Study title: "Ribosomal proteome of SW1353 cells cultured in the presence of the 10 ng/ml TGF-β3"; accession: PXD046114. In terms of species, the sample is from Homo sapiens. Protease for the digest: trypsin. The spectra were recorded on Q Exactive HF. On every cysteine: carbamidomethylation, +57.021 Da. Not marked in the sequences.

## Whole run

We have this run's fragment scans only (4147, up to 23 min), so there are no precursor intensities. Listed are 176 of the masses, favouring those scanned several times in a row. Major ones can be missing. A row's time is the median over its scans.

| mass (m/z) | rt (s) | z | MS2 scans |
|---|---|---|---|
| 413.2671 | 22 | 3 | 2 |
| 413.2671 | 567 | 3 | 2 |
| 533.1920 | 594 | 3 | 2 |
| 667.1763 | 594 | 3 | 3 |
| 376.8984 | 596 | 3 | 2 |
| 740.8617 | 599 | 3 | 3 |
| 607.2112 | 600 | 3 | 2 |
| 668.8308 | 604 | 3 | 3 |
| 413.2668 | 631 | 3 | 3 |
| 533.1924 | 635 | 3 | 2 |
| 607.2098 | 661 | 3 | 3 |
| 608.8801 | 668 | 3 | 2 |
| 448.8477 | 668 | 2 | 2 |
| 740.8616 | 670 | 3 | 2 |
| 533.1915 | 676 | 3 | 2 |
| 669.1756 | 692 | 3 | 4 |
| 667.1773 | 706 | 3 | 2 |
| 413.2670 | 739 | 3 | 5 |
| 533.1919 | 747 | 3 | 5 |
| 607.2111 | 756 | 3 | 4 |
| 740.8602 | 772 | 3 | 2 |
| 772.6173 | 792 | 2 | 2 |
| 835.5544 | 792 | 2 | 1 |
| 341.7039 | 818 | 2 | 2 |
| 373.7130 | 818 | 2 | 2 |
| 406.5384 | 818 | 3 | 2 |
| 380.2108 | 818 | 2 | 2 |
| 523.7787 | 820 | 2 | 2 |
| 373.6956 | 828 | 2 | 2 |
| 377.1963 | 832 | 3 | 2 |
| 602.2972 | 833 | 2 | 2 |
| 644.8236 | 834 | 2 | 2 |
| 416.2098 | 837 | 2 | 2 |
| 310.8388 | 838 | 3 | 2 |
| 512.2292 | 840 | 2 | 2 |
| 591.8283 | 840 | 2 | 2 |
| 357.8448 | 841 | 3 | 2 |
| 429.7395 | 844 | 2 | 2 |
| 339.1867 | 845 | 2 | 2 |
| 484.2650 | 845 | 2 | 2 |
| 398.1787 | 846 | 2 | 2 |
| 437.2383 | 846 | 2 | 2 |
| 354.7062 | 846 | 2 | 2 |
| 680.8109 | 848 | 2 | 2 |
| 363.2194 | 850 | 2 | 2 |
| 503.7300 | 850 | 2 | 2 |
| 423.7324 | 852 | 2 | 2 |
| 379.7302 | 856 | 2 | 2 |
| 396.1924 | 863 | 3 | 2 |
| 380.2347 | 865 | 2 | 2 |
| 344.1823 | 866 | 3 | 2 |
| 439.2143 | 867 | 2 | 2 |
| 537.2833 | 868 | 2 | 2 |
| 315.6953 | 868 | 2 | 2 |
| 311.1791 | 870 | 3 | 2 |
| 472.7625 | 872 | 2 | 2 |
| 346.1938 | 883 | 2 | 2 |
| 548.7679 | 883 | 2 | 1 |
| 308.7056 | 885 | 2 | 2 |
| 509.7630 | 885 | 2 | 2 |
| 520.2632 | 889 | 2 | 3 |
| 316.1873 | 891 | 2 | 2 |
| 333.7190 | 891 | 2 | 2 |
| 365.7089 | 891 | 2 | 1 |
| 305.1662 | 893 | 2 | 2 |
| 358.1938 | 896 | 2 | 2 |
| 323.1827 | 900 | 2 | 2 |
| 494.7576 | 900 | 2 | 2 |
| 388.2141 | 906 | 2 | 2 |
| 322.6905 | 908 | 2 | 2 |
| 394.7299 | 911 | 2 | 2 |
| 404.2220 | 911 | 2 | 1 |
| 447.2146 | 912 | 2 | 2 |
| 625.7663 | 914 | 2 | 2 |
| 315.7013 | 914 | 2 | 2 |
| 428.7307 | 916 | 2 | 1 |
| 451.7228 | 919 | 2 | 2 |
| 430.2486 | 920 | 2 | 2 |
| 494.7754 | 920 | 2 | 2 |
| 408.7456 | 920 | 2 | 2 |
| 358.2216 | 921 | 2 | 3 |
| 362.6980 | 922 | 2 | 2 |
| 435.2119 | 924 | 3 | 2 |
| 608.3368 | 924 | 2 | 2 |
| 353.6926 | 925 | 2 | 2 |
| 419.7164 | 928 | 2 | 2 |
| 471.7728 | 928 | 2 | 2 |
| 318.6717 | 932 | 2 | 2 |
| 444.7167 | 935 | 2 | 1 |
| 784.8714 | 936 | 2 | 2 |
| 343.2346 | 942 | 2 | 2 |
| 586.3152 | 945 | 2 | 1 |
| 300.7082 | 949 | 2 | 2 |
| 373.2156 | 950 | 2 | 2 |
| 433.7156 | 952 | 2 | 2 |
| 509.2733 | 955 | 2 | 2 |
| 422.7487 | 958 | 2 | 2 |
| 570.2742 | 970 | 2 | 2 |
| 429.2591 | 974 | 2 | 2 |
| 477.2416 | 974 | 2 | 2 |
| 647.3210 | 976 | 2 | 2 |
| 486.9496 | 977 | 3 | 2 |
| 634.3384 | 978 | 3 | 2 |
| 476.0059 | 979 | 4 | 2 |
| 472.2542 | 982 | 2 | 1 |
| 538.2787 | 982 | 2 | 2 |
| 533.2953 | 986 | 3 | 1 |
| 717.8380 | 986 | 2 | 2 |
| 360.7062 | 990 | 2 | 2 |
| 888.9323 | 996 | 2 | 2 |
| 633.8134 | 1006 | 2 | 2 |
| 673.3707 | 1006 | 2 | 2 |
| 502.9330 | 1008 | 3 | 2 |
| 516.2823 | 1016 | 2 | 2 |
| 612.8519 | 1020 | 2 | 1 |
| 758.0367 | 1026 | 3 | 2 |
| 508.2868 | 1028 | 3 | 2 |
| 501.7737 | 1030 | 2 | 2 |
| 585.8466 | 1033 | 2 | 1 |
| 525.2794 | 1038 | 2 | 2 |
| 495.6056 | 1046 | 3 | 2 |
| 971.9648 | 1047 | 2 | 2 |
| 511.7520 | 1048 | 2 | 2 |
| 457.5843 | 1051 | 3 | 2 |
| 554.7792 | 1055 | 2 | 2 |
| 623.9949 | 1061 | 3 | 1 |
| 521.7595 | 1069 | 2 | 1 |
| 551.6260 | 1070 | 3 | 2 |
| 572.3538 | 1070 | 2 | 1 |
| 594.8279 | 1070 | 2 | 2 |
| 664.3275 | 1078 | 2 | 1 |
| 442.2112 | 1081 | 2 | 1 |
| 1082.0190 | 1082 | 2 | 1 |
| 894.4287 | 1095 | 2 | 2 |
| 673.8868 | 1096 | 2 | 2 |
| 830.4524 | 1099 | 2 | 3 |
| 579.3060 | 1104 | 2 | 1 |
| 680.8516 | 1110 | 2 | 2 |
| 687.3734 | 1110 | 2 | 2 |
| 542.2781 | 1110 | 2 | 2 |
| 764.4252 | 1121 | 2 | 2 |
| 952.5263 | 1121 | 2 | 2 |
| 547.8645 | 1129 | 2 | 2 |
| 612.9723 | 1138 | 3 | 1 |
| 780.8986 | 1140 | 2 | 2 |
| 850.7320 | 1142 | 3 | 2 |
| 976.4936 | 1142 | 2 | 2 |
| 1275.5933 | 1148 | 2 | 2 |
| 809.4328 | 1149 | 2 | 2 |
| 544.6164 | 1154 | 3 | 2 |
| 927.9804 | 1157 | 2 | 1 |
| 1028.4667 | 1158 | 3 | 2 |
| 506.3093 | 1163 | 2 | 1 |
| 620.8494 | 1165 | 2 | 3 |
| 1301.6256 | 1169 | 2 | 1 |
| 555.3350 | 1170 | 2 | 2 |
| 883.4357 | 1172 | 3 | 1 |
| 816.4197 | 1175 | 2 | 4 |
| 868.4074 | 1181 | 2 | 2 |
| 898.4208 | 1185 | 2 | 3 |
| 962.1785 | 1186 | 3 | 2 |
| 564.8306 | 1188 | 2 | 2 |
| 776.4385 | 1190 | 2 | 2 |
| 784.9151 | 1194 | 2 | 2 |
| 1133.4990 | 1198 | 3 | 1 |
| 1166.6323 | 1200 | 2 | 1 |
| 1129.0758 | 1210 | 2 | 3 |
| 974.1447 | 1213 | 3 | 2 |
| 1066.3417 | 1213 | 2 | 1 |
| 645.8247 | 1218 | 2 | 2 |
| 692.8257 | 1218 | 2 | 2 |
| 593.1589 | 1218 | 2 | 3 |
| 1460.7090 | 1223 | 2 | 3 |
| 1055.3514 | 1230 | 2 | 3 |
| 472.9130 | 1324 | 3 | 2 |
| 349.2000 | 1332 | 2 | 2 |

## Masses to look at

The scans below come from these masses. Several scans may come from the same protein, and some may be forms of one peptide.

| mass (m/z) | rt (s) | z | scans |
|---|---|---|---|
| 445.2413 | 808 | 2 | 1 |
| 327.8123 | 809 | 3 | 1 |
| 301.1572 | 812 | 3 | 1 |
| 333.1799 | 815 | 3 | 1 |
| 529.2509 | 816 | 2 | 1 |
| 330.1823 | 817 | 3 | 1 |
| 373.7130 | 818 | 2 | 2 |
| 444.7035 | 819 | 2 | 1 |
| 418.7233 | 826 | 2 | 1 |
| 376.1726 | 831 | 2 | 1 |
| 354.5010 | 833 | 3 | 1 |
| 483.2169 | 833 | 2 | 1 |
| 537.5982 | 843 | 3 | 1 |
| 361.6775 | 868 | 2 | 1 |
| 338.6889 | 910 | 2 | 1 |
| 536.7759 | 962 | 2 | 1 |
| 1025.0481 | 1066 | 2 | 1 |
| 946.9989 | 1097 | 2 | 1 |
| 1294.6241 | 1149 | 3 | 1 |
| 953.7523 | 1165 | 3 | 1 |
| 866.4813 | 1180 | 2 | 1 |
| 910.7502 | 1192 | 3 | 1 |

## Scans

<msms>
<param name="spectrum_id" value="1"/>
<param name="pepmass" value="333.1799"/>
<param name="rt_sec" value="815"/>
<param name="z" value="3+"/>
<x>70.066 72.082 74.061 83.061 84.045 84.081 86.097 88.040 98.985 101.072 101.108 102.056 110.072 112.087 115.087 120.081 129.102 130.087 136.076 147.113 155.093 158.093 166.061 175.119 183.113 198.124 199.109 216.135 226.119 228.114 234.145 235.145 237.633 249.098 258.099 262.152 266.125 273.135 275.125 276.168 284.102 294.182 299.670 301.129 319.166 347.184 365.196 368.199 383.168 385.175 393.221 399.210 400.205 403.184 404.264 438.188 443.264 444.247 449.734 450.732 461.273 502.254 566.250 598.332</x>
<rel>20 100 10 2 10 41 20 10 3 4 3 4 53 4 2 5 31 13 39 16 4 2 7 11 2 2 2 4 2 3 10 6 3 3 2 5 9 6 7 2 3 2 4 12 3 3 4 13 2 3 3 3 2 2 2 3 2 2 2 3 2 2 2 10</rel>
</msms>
Identified fragments: 72.082 imm V | 74.061 y1^2+ | 84.045 imm Q-NH3 | 84.081 imm K-NH3 | 101.072 imm Q | 101.108 imm K | 110.072 imm H | 129.102 y1-H2O | 130.087 y1-NH3 | 136.076 imm Y | 147.113 y1 | 216.135 y2-H2O | 234.145 y2 | 235.145 a2 | 266.125 int HQ | 273.135 int YH-CO | 275.125 int HH | 299.670 y5^2+ | 301.129 int YH | 365.196 int HQV | 368.199 y6^2+ | 403.184 int HHQ | 438.188 int YHH | 443.264 y4-H2O | 444.247 y4-NH3 | 449.734 y7^2+ | 461.273 y4 | 502.254 int HHQV | 566.250 int YHHQ | 598.332 y5
Rank 1: VYHHQVSK
Estimated probability: 0.99
From: Ribosome quality control complex subunit NEMF (NEMF, O60524)

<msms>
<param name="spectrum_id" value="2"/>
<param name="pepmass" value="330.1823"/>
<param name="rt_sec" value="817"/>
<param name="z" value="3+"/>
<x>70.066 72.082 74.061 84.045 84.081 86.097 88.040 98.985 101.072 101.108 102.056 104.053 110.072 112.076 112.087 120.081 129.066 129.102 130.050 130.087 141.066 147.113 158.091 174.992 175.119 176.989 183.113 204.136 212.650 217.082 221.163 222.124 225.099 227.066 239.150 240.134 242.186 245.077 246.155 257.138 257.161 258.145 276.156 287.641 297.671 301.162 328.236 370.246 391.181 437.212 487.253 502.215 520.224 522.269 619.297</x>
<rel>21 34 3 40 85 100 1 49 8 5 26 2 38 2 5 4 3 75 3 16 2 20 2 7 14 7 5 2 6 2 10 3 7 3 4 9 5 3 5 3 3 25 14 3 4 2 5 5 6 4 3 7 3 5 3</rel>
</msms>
Identified fragments: 72.082 imm V | 74.061 y1^2+ | 84.045 imm E-H2O | 84.081 imm K-NH3 | 86.097 imm L/I | 88.040 imm D | 101.072 imm Q | 101.108 imm K | 102.056 imm E | 129.102 y1-H2O | 130.087 y1-NH3 | 147.113 y1 | 242.186 b2 | 258.145 y2-H2O | 276.156 y2 | 370.246 b3 | 391.181 y3 | 502.215 y4-H2O | 520.224 y4 | 619.297 y5
Rank 1: LKQVEDEK
Estimated probability: 0.99
From: Myosin-9 (MYH9, P35579)

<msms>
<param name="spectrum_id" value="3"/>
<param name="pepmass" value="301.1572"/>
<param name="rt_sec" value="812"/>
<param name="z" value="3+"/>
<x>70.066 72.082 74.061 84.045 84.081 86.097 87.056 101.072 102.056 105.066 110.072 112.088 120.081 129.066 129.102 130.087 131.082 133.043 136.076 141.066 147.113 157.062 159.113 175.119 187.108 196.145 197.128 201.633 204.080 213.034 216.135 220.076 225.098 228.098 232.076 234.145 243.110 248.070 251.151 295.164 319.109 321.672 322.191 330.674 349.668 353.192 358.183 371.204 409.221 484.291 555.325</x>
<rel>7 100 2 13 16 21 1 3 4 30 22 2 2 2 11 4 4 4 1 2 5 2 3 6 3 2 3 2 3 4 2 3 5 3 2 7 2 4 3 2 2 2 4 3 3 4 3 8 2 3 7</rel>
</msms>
Identified fragments: 72.082 imm V | 74.061 y1^2+ | 84.081 imm K-NH3 | 86.097 imm L/I | 110.072 imm H | 129.102 y1-H2O | 130.087 y1-NH3 | 133.043 imm C(cam) | 147.113 y1 | 159.113 a2 | 187.108 b2 | 204.080 int CA-CO | 216.135 y2-H2O | 220.076 int SC-CO | 225.098 int HS | 232.076 int CA | 234.145 y2 | 248.070 int SC | 251.151 int IH | 319.109 int SCA | 349.668 y6-NH3^2+ | 353.192 y3-H2O | 358.183 y6^2+ | 371.204 y3 | 409.221 int AIHS | 484.291 y4 | 555.325 y5
Rank 1: VSCAIHSK
Estimated probability: 0.99
From: Small ribosomal subunit protein eS26 (RPS26, P62854) (or a close relative)

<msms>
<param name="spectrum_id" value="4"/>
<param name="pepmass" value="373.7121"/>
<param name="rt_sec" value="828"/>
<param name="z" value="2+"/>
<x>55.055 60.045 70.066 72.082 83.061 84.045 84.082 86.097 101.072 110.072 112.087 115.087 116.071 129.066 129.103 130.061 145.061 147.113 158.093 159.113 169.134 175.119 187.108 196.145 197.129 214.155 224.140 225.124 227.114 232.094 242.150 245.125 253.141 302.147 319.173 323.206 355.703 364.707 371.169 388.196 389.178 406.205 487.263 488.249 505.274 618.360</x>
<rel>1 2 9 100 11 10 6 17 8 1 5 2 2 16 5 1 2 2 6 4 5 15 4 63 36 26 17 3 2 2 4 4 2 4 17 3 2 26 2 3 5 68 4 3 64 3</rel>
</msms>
Identified fragments: 60.045 imm S | 72.082 imm V | 84.045 imm Q-NH3 | 86.097 imm L/I | 101.072 a1 | 112.087 imm R-NH3 | 145.061 int SG | 158.093 y1-NH3 | 159.113 int VS-CO | 175.119 y1 | 187.108 int VS | 214.155 a2 | 224.140 b2-H2O | 225.124 b2-NH3 | 232.094 int SGS | 242.150 b2 | 245.125 y2-NH3 | 253.141 y5^2+ | 302.147 y3-NH3 | 319.173 y3 | 323.206 b3-H2O | 364.707 precursor-H2O^2+ | 388.196 y4-H2O | 389.178 y4-NH3 | 406.205 y4 | 487.263 y5-H2O | 488.249 y5-NH3 | 505.274 y5 | 618.360 y6
Rank 1: QIVSGSR
Estimated probability: 0.99
From: Small ribosomal subunit protein RACK1 (RACK1, P63244) (or a close relative)

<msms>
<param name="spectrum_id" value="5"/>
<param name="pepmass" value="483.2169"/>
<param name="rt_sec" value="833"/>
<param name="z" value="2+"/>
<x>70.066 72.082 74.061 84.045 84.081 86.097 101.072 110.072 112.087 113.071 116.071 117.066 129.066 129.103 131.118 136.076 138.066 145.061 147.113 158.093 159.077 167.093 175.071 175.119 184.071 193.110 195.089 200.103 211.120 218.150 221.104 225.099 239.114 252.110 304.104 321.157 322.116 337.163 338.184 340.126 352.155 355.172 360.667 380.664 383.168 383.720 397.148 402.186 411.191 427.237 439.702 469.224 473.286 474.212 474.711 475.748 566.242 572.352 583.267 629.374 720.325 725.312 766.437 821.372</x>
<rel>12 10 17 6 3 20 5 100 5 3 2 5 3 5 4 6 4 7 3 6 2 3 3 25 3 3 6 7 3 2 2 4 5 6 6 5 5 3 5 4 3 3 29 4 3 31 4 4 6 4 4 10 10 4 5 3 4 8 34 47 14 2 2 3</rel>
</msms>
Identified fragments: 74.061 imm T | 110.072 imm H | 112.087 imm R-NH3 | 117.066 a2 | 136.076 imm Y | 145.061 b2 | 158.093 y1-NH3 | 159.077 int GT | 175.119 y1 | 211.120 int TH-CO | 221.104 int TH-H2O | 239.114 int TH | 252.110 int HN | 321.157 y2-NH3 | 338.184 y2 | 352.155 y5-NH3^2+ | 355.172 a4 | 360.667 y5^2+ | 383.168 b4 | 402.186 y6-H2O^2+ | 411.191 y6^2+ | 439.702 y7^2+ | 469.224 y3 | 474.212 precursor-H2O^2+ | 474.711 precursor-H2O^2+ iso1 | 566.242 y4-NH3 | 583.267 y4 | 720.325 y5 | 821.372 y6
Rank 1: SGTHNMYR
Estimated probability: 0.99
From: Large ribosomal subunit protein eL20 (RPL18A, Q02543)

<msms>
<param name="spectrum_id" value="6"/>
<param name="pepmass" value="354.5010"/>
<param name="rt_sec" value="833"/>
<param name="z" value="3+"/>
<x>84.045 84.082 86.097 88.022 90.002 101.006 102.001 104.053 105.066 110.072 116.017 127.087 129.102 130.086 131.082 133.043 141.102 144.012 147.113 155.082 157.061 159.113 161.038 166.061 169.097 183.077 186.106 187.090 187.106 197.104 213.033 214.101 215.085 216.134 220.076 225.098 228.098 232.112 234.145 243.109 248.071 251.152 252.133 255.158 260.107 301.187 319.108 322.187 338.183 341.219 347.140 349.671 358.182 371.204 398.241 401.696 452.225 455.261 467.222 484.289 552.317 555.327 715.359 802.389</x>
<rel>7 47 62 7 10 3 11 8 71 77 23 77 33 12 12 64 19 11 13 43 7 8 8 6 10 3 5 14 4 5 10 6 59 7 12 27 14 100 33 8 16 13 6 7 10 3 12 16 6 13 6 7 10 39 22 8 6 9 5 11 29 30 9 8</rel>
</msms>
Compared with scan 3, this peptide measures about 160.03 Da heavier. Recurring here: scan 3's y1, y2, y3, y4, y5 and y6^2+. Moved by the same mass: scan 3's b2 to 347.140 (b3 here).
Identified fragments: 84.082 imm K-NH3 | 86.097 imm L/I | 110.072 imm H | 129.102 y1-H2O | 130.086 y1-NH3 | 133.043 a1 | 147.113 y1 | 159.113 int VS-CO | 169.097 int VS-H2O | 186.106 y3^2+ | 187.106 int VS | 197.104 int HS-CO | 216.134 y2-H2O | 220.076 int SC-CO | 225.098 int HS | 232.112 a2 | 234.145 y2 | 248.071 int SC | 251.152 int IH | 260.107 b2 | 319.108 int SCA | 322.187 int AIH | 338.183 int IHS | 347.140 b3 | 349.671 y6-NH3^2+ | 358.182 y6^2+ | 371.204 y3 | 401.696 y7^2+ | 484.289 y4 | 555.327 y5 | 715.359 y6 | 802.389 y7
Rank 1: CVSCAIHSK
Estimated probability: 0.99
From: Small ribosomal subunit protein eS26 (RPS26, P62854) (or a close relative)

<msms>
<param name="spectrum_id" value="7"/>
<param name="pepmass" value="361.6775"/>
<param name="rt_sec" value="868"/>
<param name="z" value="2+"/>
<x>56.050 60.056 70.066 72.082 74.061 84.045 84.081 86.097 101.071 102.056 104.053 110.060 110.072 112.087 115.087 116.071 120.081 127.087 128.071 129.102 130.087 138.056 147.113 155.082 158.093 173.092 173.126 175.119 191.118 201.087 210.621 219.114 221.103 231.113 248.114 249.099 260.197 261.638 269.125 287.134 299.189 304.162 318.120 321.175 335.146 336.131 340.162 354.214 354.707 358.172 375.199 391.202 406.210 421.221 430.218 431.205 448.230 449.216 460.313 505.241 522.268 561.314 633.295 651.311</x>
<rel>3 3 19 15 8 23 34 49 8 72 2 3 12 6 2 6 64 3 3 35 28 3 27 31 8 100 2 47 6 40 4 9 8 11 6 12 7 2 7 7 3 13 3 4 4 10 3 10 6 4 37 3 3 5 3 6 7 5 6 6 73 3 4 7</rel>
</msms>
Identified fragments: no assignments
Rank 1: no peptide assigned

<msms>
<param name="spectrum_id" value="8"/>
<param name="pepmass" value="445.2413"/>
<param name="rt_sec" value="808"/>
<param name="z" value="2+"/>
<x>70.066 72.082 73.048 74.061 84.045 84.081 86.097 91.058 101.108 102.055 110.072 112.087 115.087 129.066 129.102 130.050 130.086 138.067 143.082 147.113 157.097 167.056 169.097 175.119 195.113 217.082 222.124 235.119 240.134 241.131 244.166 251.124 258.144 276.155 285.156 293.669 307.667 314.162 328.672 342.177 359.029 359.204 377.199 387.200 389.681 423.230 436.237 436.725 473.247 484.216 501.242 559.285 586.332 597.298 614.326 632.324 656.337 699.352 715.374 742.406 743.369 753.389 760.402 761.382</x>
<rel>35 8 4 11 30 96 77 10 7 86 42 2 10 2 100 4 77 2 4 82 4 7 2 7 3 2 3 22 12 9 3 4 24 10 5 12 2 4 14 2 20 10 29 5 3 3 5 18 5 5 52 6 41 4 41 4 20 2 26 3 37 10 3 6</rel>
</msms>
Identified fragments: 74.061 a1 | 84.045 imm E-H2O | 84.081 imm K-NH3 | 86.097 imm L/I | 101.108 imm K | 102.055 imm E | 112.087 imm R-NH3 | 129.102 y1-H2O | 130.086 y1-NH3 | 147.113 y1 | 241.131 b2-NH3 | 251.124 b4^2+ | 258.144 y2-H2O | 276.155 y2 | 307.667 b5^2+ | 359.204 a3 | 387.200 b3 | 436.237 precursor-H2O^2+ | 436.725 precursor-NH3^2+ | 473.247 a4 | 484.216 b4-NH3 | 501.242 b4 | 586.332 a5 | 597.298 b5-NH3 | 614.326 b5 | 632.324 y5 | 715.374 a6 | 743.369 b6
Rank 1: TRENLEK
Estimated probability: 0.98
From: Caveolae-associated protein 1 (CAVIN1, Q6NZI2) (or a close relative)

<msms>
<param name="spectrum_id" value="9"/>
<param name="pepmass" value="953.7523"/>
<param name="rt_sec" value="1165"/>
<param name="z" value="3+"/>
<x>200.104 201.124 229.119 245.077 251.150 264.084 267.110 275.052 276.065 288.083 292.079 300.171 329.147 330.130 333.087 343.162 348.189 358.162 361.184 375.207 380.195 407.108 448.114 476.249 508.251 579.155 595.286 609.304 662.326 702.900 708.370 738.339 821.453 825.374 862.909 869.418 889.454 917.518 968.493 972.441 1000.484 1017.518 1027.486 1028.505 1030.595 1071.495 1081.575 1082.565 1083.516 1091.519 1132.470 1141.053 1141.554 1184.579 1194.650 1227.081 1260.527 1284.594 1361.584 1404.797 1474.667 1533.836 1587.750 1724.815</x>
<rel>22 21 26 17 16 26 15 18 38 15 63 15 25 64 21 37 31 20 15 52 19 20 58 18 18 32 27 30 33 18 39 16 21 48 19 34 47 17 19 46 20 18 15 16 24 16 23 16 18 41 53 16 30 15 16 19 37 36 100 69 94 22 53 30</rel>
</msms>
Identified fragments: 201.124 int SL | 251.150 int HL | 264.084 a2 | 267.110 int EH | 276.065 int CD | 288.083 int DGD | 292.079 b2 | 329.147 int GDVG | 333.087 int CDG | 343.162 int DVGA | 361.184 y3 | 380.195 int LEH | 407.108 b3 | 448.114 int CDGD | 508.251 y4 | 579.155 b5 | 609.304 y5 | 738.339 y6 | 825.374 y7 | 862.909 y14^2+ | 972.441 y8 | 1027.486 y17^2+ | 1091.519 y19^2+ | 1132.470 y9 | 1141.053 y20^2+ | 1141.554 y20^2+ iso1 | 1227.081 y22^2+ | 1260.527 y10 | 1284.594 y23^2+ | 1361.584 y11 | 1474.667 y12 | 1587.750 y13 | 1724.815 y14
Rank 1: MCDGDVGASLEHLLTQCFSETFGER
Estimated probability: 0.99
From: Putative ATP-dependent RNA helicase DHX57 (DHX57, Q6P158)

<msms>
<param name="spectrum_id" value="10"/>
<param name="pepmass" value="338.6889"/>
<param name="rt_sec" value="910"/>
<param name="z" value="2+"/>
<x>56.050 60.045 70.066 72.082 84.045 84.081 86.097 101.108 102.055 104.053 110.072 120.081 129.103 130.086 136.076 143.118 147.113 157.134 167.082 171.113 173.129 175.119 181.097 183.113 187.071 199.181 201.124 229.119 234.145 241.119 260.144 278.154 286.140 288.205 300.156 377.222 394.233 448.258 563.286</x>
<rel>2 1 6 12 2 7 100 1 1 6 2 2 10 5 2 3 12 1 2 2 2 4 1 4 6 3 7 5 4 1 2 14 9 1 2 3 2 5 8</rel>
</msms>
Identified fragments: no assignments
Rank 1: no reliable match

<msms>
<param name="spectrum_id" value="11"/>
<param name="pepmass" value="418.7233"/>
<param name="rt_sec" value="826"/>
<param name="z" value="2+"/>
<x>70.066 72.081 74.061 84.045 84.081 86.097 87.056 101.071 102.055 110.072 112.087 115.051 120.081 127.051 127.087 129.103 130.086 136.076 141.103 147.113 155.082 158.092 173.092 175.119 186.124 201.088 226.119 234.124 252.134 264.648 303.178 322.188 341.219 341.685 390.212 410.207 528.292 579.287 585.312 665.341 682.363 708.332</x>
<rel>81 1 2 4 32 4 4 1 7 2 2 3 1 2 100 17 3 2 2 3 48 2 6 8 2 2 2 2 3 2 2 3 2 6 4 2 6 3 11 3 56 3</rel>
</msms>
Identified fragments: 70.066 imm P | 84.045 imm Q-NH3 | 101.071 imm Q | 112.087 imm R-NH3 | 127.087 a2 | 155.082 b2 | 158.092 y1-NH3 | 175.119 y1 | 226.119 int PQ | 234.124 b3-H2O | 252.134 b3 | 264.648 y5^2+ | 303.178 y3 | 341.685 y7^2+ | 390.212 y8^2+ | 410.207 precursor-NH3^2+ | 528.292 y5 | 585.312 y6 | 665.341 y7-NH3 | 682.363 y7
Rank 1: GPPGPQGAR
Estimated probability: 0.99
From: Collagen alpha-1(I) chain (COL1A1, P02452) (or a close relative)

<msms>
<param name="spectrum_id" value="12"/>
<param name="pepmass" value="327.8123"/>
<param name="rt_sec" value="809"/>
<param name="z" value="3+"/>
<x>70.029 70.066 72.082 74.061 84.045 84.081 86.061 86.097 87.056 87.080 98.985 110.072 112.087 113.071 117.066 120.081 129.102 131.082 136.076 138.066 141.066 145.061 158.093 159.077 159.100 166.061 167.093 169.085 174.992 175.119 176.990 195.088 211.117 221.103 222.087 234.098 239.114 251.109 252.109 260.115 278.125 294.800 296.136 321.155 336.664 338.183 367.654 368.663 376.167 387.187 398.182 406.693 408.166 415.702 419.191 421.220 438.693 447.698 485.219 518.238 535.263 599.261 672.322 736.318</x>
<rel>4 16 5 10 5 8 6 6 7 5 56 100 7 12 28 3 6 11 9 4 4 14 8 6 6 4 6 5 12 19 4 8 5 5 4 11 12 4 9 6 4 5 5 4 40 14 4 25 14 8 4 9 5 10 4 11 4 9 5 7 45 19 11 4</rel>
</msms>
Relative to scan 5, this peptide measures about 16.00 Da heavier. Recurring here: scan 5's b2, y1 and y2. Shifted by that mass, divided by the ion's charge: scan 5's y3 to 485.219, y4 to 599.261, y5 to 736.318, y5^2+ to 368.663, y6^2+ to 419.191.
Identified fragments: 74.061 imm T | 87.056 imm N | 110.072 imm H | 112.087 imm R-NH3 | 117.066 a2 | 136.076 imm Y | 145.061 b2 | 158.093 y1-NH3 | 175.119 y1 | 278.125 int GTH-H2O | 296.136 int GTH | 321.155 y2-NH3 | 336.664 y5-CH4SO^2+ | 338.183 y2 | 368.663 y5^2+ | 387.187 y6-CH4SO^2+ | 415.702 y7-CH4SO^2+ | 419.191 y6^2+ | 421.220 y3-CH4SO | 438.693 y7-H2O^2+ | 447.698 y7^2+ | 485.219 y3 | 535.263 y4-CH4SO | 599.261 y4 | 672.322 y5-CH4SO | 736.318 y5
Rank 1: SGTHNM(ox)YR
Estimated probability: 0.99
From: Large ribosomal subunit protein eL20 (RPL18A, Q02543)

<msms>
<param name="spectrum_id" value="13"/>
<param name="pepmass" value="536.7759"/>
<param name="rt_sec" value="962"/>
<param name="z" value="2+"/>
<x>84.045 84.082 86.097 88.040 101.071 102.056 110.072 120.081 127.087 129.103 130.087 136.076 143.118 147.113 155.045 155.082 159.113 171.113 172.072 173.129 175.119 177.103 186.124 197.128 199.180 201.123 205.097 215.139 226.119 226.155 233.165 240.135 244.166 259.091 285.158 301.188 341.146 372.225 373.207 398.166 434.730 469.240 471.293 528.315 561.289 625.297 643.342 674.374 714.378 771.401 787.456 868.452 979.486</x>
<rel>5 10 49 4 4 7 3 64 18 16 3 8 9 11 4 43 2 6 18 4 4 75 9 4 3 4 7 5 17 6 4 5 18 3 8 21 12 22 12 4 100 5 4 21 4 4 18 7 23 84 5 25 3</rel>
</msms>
Identified fragments: 84.082 imm K-NH3 | 88.040 imm D | 120.081 imm F | 127.087 int PG-CO | 129.103 y1-H2O | 130.087 y1-NH3 | 143.118 int VA-CO | 147.113 y1 | 155.082 int PG | 171.113 int VA | 177.103 a2 | 205.097 b2 | 226.119 int PGA | 226.155 y2-H2O | 244.166 y2 | 285.158 int GVAG | 301.188 y3 | 341.146 int PGAD | 372.225 y4 | 398.166 int PGADG | 434.730 y10^2+ | 471.293 y5 | 528.315 y6 | 643.342 y7 | 714.378 y8 | 771.401 y9 | 868.452 y10
Rank 1: GFPGADGVAGPK
Estimated probability: 0.99
From: Collagen alpha-1(I) chain (COL1A1, P02452)

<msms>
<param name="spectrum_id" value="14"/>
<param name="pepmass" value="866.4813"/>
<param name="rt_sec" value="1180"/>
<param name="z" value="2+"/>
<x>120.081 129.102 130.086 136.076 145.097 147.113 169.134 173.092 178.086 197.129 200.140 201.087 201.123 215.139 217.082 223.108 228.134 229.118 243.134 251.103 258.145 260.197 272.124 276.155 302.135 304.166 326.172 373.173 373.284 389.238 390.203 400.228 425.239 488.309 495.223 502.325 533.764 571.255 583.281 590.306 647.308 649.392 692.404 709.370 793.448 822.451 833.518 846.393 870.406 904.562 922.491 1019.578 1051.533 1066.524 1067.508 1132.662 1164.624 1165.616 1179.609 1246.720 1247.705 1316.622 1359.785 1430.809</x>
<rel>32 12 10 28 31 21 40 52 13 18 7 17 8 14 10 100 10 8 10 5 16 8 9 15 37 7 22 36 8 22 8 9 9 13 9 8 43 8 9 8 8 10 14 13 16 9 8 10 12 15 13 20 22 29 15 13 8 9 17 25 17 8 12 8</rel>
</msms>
Identified fragments: 120.081 imm F | 129.102 y1-H2O | 130.086 y1-NH3 | 145.097 a2 | 147.113 y1 | 173.092 b2 | 260.197 y2 | 272.124 int AEA | 302.135 b3 | 373.173 b4 | 373.284 y3 | 390.203 int LFE | 502.325 y4 | 649.392 y5 | 833.518 y7 | 1019.578 y9 | 1132.662 y10 | 1359.785 y12
Rank 1: TAEALNLDAALFELIK
Estimated probability: 0.99
From: Serine/threonine-protein kinase SMG1 (SMG1, Q96Q15)

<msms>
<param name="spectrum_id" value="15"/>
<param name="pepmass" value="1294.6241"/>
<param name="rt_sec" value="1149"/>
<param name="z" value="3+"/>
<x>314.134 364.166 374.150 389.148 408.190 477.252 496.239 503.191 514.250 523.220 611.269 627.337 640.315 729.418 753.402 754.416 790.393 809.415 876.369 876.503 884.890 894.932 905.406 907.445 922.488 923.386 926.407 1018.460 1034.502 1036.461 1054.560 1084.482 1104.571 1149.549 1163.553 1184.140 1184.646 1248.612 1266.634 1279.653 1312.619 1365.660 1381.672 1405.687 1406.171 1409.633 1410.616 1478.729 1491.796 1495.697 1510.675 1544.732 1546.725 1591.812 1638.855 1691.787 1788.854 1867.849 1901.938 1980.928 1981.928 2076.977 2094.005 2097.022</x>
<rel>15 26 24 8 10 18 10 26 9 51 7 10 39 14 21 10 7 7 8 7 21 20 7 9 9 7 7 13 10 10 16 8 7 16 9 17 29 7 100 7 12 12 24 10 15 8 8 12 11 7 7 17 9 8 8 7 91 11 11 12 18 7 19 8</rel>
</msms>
Identified fragments: 314.134 int PDT | 364.166 y3 | 374.150 b3 | 389.148 int MQE | 408.190 int PFY | 477.252 y4 | 503.191 b4 | 514.250 int PDTSI | 523.220 int PFYD | 627.337 int PDTSII | 640.315 y5 | 753.402 y6 | 876.369 b16-NH3^2+ | 884.890 b16^2+ | 894.932 y15^2+ | 1034.502 b9 | 1054.560 y9 | 1163.553 b10 | 1248.612 y11-H2O | 1266.634 y11 | 1381.672 y12 | 1409.633 b12 | 1510.675 b13 | 1544.732 y13 | 1691.787 y14 | 1788.854 y15 | 1867.849 b17 | 1901.938 y16 | 1980.928 b18 | 1981.928 b18 iso1 | 2076.977 b19-NH3 | 2094.005 b19
Rank 1: NMQEPIALHEMDTSNGVLLPFYDPDTSIIYLCGK
Estimated probability: 0.99
From: Coronin-1C (CORO1C, Q9ULV4)

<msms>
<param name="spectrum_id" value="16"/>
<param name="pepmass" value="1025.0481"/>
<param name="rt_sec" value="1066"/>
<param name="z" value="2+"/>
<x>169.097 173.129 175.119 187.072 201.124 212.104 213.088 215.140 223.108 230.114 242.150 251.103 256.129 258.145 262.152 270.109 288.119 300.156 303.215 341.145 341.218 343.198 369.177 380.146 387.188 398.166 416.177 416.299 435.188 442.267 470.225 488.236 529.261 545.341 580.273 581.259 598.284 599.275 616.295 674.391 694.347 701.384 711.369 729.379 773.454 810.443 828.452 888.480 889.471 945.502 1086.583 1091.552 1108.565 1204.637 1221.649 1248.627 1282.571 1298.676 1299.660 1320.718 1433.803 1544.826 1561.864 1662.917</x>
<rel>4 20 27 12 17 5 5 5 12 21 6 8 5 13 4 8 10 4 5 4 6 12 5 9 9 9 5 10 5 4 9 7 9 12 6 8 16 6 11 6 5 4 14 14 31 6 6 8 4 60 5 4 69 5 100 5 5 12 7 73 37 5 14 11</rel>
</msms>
Identified fragments: 173.129 a2 | 175.119 y1 | 187.072 int GE | 201.124 b2 | 212.104 int TQ-H2O | 230.114 int TQ | 242.150 int QL | 258.145 b3 | 270.109 int GET-H2O | 288.119 int GET | 300.156 int LGE | 303.215 y2 | 341.218 int QLV | 343.198 int TQL | 369.177 b4-H2O | 387.188 b4 | 416.177 int GETQ | 416.299 y3 | 435.188 int YGDV | 442.267 int TQLV | 470.225 b5-H2O | 488.236 b5 | 545.341 y4 | 598.284 b6-H2O | 616.295 b6 | 674.391 y5 | 701.384 a7 | 711.369 b7-H2O | 729.379 b7 | 773.454 y6 | 810.443 b8-H2O | 828.452 b8 | 888.480 y7 | 945.502 y8 | 1086.583 b10-H2O | 1108.565 y9 | 1221.649 y10 | 1320.718 y11 | 1433.803 y12 | 1544.826 y13-NH3 | 1561.864 y13 | 1662.917 y14
Rank 1: SLGETQLVLYGDVEELKR
Estimated probability: 0.99
From: Cytoskeleton-associated protein 4 (CKAP4, Q07065)

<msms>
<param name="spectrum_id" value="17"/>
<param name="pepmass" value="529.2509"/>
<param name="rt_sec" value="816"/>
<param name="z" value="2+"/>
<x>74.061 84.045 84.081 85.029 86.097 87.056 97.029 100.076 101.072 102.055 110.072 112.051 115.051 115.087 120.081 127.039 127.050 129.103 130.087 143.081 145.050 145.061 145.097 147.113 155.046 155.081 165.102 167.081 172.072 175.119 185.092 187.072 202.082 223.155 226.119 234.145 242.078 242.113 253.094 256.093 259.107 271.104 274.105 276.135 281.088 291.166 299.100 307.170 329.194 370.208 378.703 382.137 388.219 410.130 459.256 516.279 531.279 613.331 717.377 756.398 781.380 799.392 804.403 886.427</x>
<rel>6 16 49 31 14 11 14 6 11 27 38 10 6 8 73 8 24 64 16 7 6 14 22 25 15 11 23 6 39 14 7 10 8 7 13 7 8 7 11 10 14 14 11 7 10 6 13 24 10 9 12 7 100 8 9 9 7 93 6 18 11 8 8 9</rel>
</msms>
Identified fragments: 84.045 imm E-H2O | 84.081 imm K-NH3 | 87.056 imm N | 102.055 imm E | 129.103 y1-H2O | 130.087 y1-NH3 | 147.113 y1 | 155.046 b2-NH3 | 172.072 b2 | 226.119 int PGA | 234.145 y2 | 242.078 b3-NH3 | 242.113 int PGS | 256.093 int SGE-H2O | 259.107 b3 | 274.105 int SGE | 291.166 y3 | 299.100 b4-NH3 | 307.170 y7^2+ | 370.208 y4-H2O | 388.219 y4 | 459.256 y5 | 516.279 y6 | 613.331 y7 | 781.380 y9-H2O | 799.392 y9 | 886.427 y10
Rank 1: GNSGEPGAPGSK
Estimated probability: 0.99
From: Collagen alpha-1(I) chain (COL1A1, P02452)

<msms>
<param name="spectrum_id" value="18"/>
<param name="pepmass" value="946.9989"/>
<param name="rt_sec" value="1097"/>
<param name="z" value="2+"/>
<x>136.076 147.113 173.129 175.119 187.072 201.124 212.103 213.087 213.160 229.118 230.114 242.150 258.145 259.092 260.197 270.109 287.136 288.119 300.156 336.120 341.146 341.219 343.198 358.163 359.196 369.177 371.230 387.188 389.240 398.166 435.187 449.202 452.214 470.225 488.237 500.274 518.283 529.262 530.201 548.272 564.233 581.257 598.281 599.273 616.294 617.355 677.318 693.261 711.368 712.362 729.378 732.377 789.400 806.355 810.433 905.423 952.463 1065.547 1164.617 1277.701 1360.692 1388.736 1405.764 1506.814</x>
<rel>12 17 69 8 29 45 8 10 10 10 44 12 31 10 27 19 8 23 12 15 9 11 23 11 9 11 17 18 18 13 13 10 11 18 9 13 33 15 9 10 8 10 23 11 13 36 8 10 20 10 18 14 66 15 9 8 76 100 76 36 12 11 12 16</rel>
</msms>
Relative to scan 16, this peptide measures about 156.10 Da lighter. Shared peaks include scan 16's b2, b3, b4, b5, b6 and b7. Shifted by that mass: that scan's y2 to 147.113 (y1 here), y3 to 260.197 (y2 here), y4 to 389.240 (y3 here), y5 to 518.283 (y4 here), y6 to 617.355 (y5 here).
Identified fragments: 136.076 imm Y | 147.113 y1 | 173.129 a2 | 187.072 int GE | 201.124 b2 | 212.103 int TQ-H2O | 213.160 int LV | 229.118 int VE | 230.114 int TQ | 242.150 int QL | 258.145 b3 | 259.092 int EE | 260.197 y2 | 270.109 int GET-H2O | 288.119 int GET | 300.156 int LGE | 336.120 int YGD | 341.219 int QLV | 343.198 int TQL | 358.163 int VEE | 359.196 a4 | 369.177 b4-H2O | 371.230 y3-H2O | 387.188 b4 | 389.240 y3 | 435.187 int YGDV | 449.202 int LYGD | 470.225 b5-H2O | 488.237 b5 | 500.274 y4-H2O | 518.283 y4 | 598.281 b6-H2O | 599.273 b6-NH3 | 616.294 b6 | 617.355 y5 | 711.368 b7-H2O | 729.378 b7 | 732.377 y6 | 789.400 y7 | 810.433 b8-H2O | 952.463 y8 | 1065.547 y9 | 1164.617 y10 | 1277.701 y11 | 1388.736 y12-NH3 | 1405.764 y12 | 1506.814 y13
Rank 1: SLGETQLVLYGDVEELK
Estimated probability: 0.99
From: Cytoskeleton-associated protein 4 (CKAP4, Q07065)

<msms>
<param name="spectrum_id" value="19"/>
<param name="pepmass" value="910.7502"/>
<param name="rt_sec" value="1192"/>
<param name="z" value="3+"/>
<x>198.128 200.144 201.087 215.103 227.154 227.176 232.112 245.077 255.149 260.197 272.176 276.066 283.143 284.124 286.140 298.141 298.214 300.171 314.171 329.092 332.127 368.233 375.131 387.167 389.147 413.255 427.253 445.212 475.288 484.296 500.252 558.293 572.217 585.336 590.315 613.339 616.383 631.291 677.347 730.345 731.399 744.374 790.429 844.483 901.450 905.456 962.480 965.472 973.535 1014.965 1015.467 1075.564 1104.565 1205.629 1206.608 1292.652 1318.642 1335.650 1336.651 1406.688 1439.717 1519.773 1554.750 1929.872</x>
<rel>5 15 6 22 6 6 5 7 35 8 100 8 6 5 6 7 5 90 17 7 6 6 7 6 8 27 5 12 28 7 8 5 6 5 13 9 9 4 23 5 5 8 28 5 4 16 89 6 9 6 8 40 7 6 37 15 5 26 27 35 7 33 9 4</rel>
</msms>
Identified fragments: 215.103 b2 | 616.383 y5 | 731.399 y6 | 844.483 y7 | 973.535 y8 | 1014.965 y17^2+ | 1015.467 y17^2+ iso1 | 1104.565 y9 | 1205.629 y10 | 1292.652 y11 | 1439.717 y12 | 1554.750 y13 | 1929.872 y16
Rank 1: DVLDCVVDEMDFSTMELDEALRK
Estimated probability: 0.90
From: IQ motif and SEC7 domain-containing protein 1 (IQSEC1, Q6DN90)
Apparently also in the isolation window: WLLAEMLGDLSDSQLK/2 at m/z 909.97, with 260.197 y2 | 300.171 b2 | 413.255 b3 | 475.288 y4 | 484.296 b4 | 590.315 y5 | 613.339 b5 | 677.347 y6 | 744.374 b6 | 790.429 y7 | 905.456 y8 | 962.480 y9 | 1075.564 y10 | 1206.608 y11 | 1335.650 y12 | 1406.688 y13 | 1519.773 y14

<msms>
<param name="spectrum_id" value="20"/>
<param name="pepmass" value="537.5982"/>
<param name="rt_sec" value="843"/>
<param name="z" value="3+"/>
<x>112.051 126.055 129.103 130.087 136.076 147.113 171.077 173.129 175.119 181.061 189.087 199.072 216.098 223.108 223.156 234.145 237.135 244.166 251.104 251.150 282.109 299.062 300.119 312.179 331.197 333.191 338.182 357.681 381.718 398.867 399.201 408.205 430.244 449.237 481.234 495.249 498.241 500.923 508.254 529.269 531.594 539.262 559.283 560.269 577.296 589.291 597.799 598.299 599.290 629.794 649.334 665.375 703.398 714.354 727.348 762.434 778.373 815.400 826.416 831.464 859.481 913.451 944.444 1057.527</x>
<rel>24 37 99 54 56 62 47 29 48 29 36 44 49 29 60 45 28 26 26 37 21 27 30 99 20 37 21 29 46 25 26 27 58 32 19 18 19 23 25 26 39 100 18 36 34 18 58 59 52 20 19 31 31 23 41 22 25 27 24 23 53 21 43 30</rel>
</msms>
Identified fragments: 129.103 y1-H2O | 130.087 y1-NH3 | 147.113 y1 | 189.087 a2 | 199.072 b2-H2O | 234.145 y2 | 300.119 b3-H2O | 338.182 int TVH | 357.681 y6^2+ | 399.201 y7-H2O^2+ | 408.205 y7^2+ | 449.237 y4 | 529.269 y9^2+ | 531.594 precursor-H2O^3+ | 559.283 y5-H2O | 560.269 y5-NH3 | 577.296 y5 | 589.291 y10-NH3^2+ | 597.799 y10^2+ | 598.299 y10^2+ iso1 | 629.794 b11-H2O^2+ | 649.334 b6-H2O | 714.354 y6 | 778.373 b7-H2O | 815.400 y7 | 944.444 y8 | 1057.527 y9
Rank 1: ESTVHIETHQNTSK
Estimated probability: 0.99
From: Ribosome quality control complex subunit NEMF (NEMF, O60524)

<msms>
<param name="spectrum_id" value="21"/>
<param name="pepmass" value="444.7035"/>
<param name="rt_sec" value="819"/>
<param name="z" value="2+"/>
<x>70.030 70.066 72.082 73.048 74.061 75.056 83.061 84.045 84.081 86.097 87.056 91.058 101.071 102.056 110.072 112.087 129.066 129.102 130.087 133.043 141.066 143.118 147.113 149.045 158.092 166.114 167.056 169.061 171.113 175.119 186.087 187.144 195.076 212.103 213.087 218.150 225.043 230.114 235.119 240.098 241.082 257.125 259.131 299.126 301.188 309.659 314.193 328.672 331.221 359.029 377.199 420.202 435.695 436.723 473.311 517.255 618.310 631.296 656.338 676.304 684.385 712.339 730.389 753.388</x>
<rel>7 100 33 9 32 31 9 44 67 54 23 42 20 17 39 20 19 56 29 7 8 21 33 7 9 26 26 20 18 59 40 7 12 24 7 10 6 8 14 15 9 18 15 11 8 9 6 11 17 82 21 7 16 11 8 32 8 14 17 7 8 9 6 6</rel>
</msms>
Identified fragments: 70.066 imm P | 84.045 imm E-H2O | 87.056 imm N | 101.071 a1 | 102.056 imm E | 112.087 imm R-NH3 | 158.092 y1-NH3 | 175.119 y1 | 230.114 a2 | 240.098 b2-H2O | 241.082 b2-NH3 | 259.131 y4^2+ | 420.202 y3 | 435.695 precursor-H2O^2+ | 517.255 y4 | 631.296 y5
Rank 1: QENPNMR
Estimated probability: 0.98
From: Coiled-coil domain-containing protein 124 (CCDC124, Q96CT7)

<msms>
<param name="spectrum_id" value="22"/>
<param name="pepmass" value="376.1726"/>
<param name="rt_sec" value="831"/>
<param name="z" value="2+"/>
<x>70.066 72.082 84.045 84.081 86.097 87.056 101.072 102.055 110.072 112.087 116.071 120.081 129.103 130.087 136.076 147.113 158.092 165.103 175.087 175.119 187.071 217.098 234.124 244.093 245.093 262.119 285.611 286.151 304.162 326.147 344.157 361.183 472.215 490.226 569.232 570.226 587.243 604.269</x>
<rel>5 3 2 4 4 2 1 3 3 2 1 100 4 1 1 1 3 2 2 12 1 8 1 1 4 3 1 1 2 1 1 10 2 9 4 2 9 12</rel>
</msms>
Identified fragments: 84.045 imm E-H2O | 101.072 a2 | 102.055 imm E | 112.087 imm R-NH3 | 120.081 imm F | 158.092 y1-NH3 | 175.119 y1 | 187.071 int AD | 244.093 b3 | 286.151 y2-H2O | 304.162 y2 | 344.157 y3-NH3 | 361.183 y3
Rank 1: GADFGER
Estimated probability: 0.85
From: Homeobox protein Hox-C11 (HOXC11, O43248)

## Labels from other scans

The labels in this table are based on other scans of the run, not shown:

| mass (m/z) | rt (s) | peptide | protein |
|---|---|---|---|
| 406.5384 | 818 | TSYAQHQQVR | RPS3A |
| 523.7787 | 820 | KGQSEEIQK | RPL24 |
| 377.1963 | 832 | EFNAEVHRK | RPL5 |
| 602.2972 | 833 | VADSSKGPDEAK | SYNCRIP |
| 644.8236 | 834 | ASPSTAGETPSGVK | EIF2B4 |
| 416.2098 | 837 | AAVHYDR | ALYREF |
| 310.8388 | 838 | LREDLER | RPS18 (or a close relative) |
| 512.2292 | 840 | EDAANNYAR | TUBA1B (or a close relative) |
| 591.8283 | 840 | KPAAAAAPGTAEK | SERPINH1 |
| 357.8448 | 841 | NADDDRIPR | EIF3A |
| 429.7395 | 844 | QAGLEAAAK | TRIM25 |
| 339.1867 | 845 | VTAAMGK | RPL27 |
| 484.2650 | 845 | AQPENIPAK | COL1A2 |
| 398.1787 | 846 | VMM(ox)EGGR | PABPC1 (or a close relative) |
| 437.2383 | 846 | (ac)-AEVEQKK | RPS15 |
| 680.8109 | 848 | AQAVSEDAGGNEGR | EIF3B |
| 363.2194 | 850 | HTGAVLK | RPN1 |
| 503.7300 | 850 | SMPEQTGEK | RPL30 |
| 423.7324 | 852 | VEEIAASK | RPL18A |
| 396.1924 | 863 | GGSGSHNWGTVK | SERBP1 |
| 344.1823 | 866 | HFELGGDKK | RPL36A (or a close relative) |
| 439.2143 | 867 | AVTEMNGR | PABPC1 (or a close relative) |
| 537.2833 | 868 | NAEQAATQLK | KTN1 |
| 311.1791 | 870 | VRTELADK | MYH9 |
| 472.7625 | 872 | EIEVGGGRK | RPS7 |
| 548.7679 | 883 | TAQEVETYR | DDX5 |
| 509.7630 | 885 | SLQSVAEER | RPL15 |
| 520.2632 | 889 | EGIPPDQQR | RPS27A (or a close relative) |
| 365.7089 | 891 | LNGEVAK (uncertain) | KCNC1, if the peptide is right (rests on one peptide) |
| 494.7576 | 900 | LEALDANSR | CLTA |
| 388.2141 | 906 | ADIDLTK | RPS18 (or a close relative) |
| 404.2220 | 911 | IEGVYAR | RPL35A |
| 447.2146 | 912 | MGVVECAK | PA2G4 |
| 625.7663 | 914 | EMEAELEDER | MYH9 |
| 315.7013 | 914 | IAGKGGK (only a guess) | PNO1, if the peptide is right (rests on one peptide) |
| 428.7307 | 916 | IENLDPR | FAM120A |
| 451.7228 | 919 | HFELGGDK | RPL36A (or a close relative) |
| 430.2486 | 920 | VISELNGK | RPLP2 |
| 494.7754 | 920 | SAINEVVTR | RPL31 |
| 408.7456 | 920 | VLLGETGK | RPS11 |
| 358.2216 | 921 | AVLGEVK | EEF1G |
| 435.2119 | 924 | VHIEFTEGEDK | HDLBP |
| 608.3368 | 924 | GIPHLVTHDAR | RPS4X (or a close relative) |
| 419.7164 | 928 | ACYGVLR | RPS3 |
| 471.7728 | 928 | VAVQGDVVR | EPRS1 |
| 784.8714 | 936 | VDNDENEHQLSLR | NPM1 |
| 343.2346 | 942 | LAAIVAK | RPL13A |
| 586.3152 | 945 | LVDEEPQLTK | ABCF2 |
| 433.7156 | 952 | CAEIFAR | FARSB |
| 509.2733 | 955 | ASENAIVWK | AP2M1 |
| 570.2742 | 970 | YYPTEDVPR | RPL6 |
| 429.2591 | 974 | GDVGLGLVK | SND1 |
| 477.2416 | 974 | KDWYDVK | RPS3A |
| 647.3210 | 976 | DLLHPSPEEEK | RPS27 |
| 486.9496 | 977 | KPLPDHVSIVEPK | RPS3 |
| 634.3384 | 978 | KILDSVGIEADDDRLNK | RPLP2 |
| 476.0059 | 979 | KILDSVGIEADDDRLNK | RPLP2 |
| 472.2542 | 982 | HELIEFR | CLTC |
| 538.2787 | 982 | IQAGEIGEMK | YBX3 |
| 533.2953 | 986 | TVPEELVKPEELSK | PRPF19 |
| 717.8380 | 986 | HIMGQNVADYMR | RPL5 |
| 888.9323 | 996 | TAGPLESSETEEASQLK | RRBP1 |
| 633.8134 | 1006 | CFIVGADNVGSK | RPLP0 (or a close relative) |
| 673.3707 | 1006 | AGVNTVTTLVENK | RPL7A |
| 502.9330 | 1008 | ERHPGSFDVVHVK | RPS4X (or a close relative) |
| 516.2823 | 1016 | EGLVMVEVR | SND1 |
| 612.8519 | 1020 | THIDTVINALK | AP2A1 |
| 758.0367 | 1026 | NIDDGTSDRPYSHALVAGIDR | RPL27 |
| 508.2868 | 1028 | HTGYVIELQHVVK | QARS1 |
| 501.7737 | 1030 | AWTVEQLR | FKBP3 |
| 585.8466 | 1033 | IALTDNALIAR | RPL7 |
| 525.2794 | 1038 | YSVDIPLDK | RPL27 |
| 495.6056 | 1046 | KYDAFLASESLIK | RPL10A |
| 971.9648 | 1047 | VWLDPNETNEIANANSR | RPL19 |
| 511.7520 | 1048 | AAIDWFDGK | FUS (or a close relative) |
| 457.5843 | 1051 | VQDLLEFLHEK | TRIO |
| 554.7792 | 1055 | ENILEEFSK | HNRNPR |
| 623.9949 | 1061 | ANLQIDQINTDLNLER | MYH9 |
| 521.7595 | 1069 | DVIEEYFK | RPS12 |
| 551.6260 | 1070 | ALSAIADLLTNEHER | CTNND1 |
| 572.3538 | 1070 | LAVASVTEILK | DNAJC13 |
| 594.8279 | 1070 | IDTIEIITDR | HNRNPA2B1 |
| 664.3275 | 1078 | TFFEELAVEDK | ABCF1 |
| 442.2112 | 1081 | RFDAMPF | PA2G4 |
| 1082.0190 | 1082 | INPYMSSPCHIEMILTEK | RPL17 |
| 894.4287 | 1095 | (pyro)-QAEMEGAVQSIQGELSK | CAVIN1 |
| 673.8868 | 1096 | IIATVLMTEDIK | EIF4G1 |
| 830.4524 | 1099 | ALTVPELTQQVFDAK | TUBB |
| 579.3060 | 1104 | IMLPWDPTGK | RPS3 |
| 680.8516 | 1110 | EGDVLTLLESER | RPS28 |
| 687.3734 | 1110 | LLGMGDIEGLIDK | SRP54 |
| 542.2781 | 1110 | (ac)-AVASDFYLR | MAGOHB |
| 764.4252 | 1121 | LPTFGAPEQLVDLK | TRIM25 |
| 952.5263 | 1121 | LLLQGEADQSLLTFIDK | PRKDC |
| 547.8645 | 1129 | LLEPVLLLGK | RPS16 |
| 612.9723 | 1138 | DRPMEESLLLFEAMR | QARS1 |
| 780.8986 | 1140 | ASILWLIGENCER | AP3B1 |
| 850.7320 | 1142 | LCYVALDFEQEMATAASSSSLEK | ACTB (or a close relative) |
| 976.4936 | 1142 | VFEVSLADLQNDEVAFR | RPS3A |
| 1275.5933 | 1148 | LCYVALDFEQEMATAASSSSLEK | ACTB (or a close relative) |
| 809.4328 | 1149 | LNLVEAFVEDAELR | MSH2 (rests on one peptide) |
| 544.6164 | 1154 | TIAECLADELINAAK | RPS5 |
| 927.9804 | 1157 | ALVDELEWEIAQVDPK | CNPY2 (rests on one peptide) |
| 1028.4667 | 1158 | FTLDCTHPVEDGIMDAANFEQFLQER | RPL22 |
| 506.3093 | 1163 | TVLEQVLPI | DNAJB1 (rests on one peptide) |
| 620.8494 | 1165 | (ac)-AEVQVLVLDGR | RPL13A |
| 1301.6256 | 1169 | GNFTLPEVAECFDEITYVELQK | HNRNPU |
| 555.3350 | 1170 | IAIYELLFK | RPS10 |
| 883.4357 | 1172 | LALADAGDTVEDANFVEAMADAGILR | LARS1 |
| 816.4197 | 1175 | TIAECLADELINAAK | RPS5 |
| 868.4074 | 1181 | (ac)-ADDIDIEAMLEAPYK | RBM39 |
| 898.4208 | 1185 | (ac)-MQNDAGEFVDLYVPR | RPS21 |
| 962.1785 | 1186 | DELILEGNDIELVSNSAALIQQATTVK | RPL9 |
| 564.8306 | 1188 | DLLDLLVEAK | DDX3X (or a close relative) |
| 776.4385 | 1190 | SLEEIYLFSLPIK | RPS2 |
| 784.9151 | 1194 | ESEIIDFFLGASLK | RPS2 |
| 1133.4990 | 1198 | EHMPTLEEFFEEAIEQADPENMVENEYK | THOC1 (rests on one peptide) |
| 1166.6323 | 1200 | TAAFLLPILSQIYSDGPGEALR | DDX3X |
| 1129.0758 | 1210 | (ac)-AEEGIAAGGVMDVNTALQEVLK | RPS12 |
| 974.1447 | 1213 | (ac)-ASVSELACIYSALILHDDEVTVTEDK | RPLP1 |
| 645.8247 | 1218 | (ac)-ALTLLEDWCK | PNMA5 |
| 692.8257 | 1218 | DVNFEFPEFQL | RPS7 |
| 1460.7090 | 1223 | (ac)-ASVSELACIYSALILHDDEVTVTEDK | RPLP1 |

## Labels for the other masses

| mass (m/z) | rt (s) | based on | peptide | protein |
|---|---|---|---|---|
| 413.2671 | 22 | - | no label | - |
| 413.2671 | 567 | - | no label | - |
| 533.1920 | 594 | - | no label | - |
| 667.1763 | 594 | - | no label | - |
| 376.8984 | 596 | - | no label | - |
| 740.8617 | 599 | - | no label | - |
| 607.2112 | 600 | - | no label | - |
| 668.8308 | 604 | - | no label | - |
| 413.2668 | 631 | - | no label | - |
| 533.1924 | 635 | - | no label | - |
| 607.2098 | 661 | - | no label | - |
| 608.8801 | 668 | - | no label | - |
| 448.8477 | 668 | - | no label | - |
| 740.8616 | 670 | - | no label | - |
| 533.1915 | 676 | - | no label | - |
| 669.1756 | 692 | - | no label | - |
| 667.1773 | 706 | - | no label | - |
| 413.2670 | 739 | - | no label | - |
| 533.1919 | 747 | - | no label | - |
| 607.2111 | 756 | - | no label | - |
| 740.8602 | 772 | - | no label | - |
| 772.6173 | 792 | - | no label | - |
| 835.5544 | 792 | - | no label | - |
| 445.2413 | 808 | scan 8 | TRENLEK | CAVIN1 (or a close relative) |
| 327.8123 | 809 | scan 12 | SGTHNM(ox)YR | RPL18A |
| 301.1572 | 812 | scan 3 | VSCAIHSK | RPS26 (or a close relative) |
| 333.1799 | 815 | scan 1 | VYHHQVSK | NEMF |
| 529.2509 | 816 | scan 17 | GNSGEPGAPGSK | COL1A1 |
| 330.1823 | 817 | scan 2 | LKQVEDEK | MYH9 |
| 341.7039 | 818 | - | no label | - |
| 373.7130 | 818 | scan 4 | QIVSGSR | RACK1 (or a close relative) |
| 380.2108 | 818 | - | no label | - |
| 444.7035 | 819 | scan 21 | QENPNMR | CCDC124 |
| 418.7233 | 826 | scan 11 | GPPGPQGAR | COL1A1 (or a close relative) |
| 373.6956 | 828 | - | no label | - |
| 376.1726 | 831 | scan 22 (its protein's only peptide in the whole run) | GADFGER | HOXC11 (rests on one peptide) |
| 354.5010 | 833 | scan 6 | CVSCAIHSK | RPS26 (or a close relative) |
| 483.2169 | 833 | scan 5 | SGTHNMYR | RPL18A |
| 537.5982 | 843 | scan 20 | ESTVHIETHQNTSK | NEMF |
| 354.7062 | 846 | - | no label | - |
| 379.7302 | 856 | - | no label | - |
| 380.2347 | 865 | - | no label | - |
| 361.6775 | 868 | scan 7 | no label | - |
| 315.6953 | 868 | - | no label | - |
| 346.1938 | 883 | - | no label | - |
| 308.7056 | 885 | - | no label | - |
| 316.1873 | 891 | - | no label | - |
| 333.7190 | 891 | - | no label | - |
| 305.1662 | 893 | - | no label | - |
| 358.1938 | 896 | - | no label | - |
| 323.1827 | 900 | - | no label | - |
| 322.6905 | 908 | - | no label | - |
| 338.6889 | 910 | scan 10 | no label | - |
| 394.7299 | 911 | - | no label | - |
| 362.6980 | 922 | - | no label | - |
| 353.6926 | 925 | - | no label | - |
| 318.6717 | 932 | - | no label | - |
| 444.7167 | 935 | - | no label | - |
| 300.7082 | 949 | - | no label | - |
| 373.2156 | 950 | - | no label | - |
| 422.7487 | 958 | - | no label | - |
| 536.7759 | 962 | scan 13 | GFPGADGVAGPK | COL1A1 |
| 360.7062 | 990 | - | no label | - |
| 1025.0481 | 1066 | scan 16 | SLGETQLVLYGDVEELKR | CKAP4 |
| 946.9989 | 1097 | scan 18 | SLGETQLVLYGDVEELK | CKAP4 |
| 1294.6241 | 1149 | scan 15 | NMQEPIALHEMDTSNGVLLPFYDPDTSIIYLCGK | CORO1C |
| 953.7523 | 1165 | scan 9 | MCDGDVGASLEHLLTQCFSETFGER | DHX57 |
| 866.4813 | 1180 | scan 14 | TAEALNLDAALFELIK | SMG1 |
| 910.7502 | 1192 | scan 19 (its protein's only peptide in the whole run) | DVLDCVVDEMDFSTMELDEALRK | IQSEC1 (rests on one peptide) |
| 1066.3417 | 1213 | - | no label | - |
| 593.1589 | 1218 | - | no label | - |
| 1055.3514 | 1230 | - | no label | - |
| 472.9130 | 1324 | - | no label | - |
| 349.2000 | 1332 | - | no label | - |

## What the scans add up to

- Scans 1 and 20: 2 peptides of Ribosome quality control complex subunit NEMF (NEMF, O60524). These scans cover residues 615-622 and 847-860 of its 1076 residues.
- Scans 3 and 6: 2 peptides of Small ribosomal subunit protein eS26 (RPS26, P62854). These scans cover residues 74-82 of its 115 residues. Each could also come from a close relative.
- Scans 11, 13 and 17: 3 peptides of Collagen alpha-1(I) chain (COL1A1, P02452). These scans cover residues 245-253, 431-442 and 494-505 of its 1464 residues. 1 of the peptides could also come from a close relative.
- Scans 16 and 18: 2 peptides of Cytoskeleton-associated protein 4 (CKAP4, Q07065). These scans cover residues 474-491 of its 602 residues.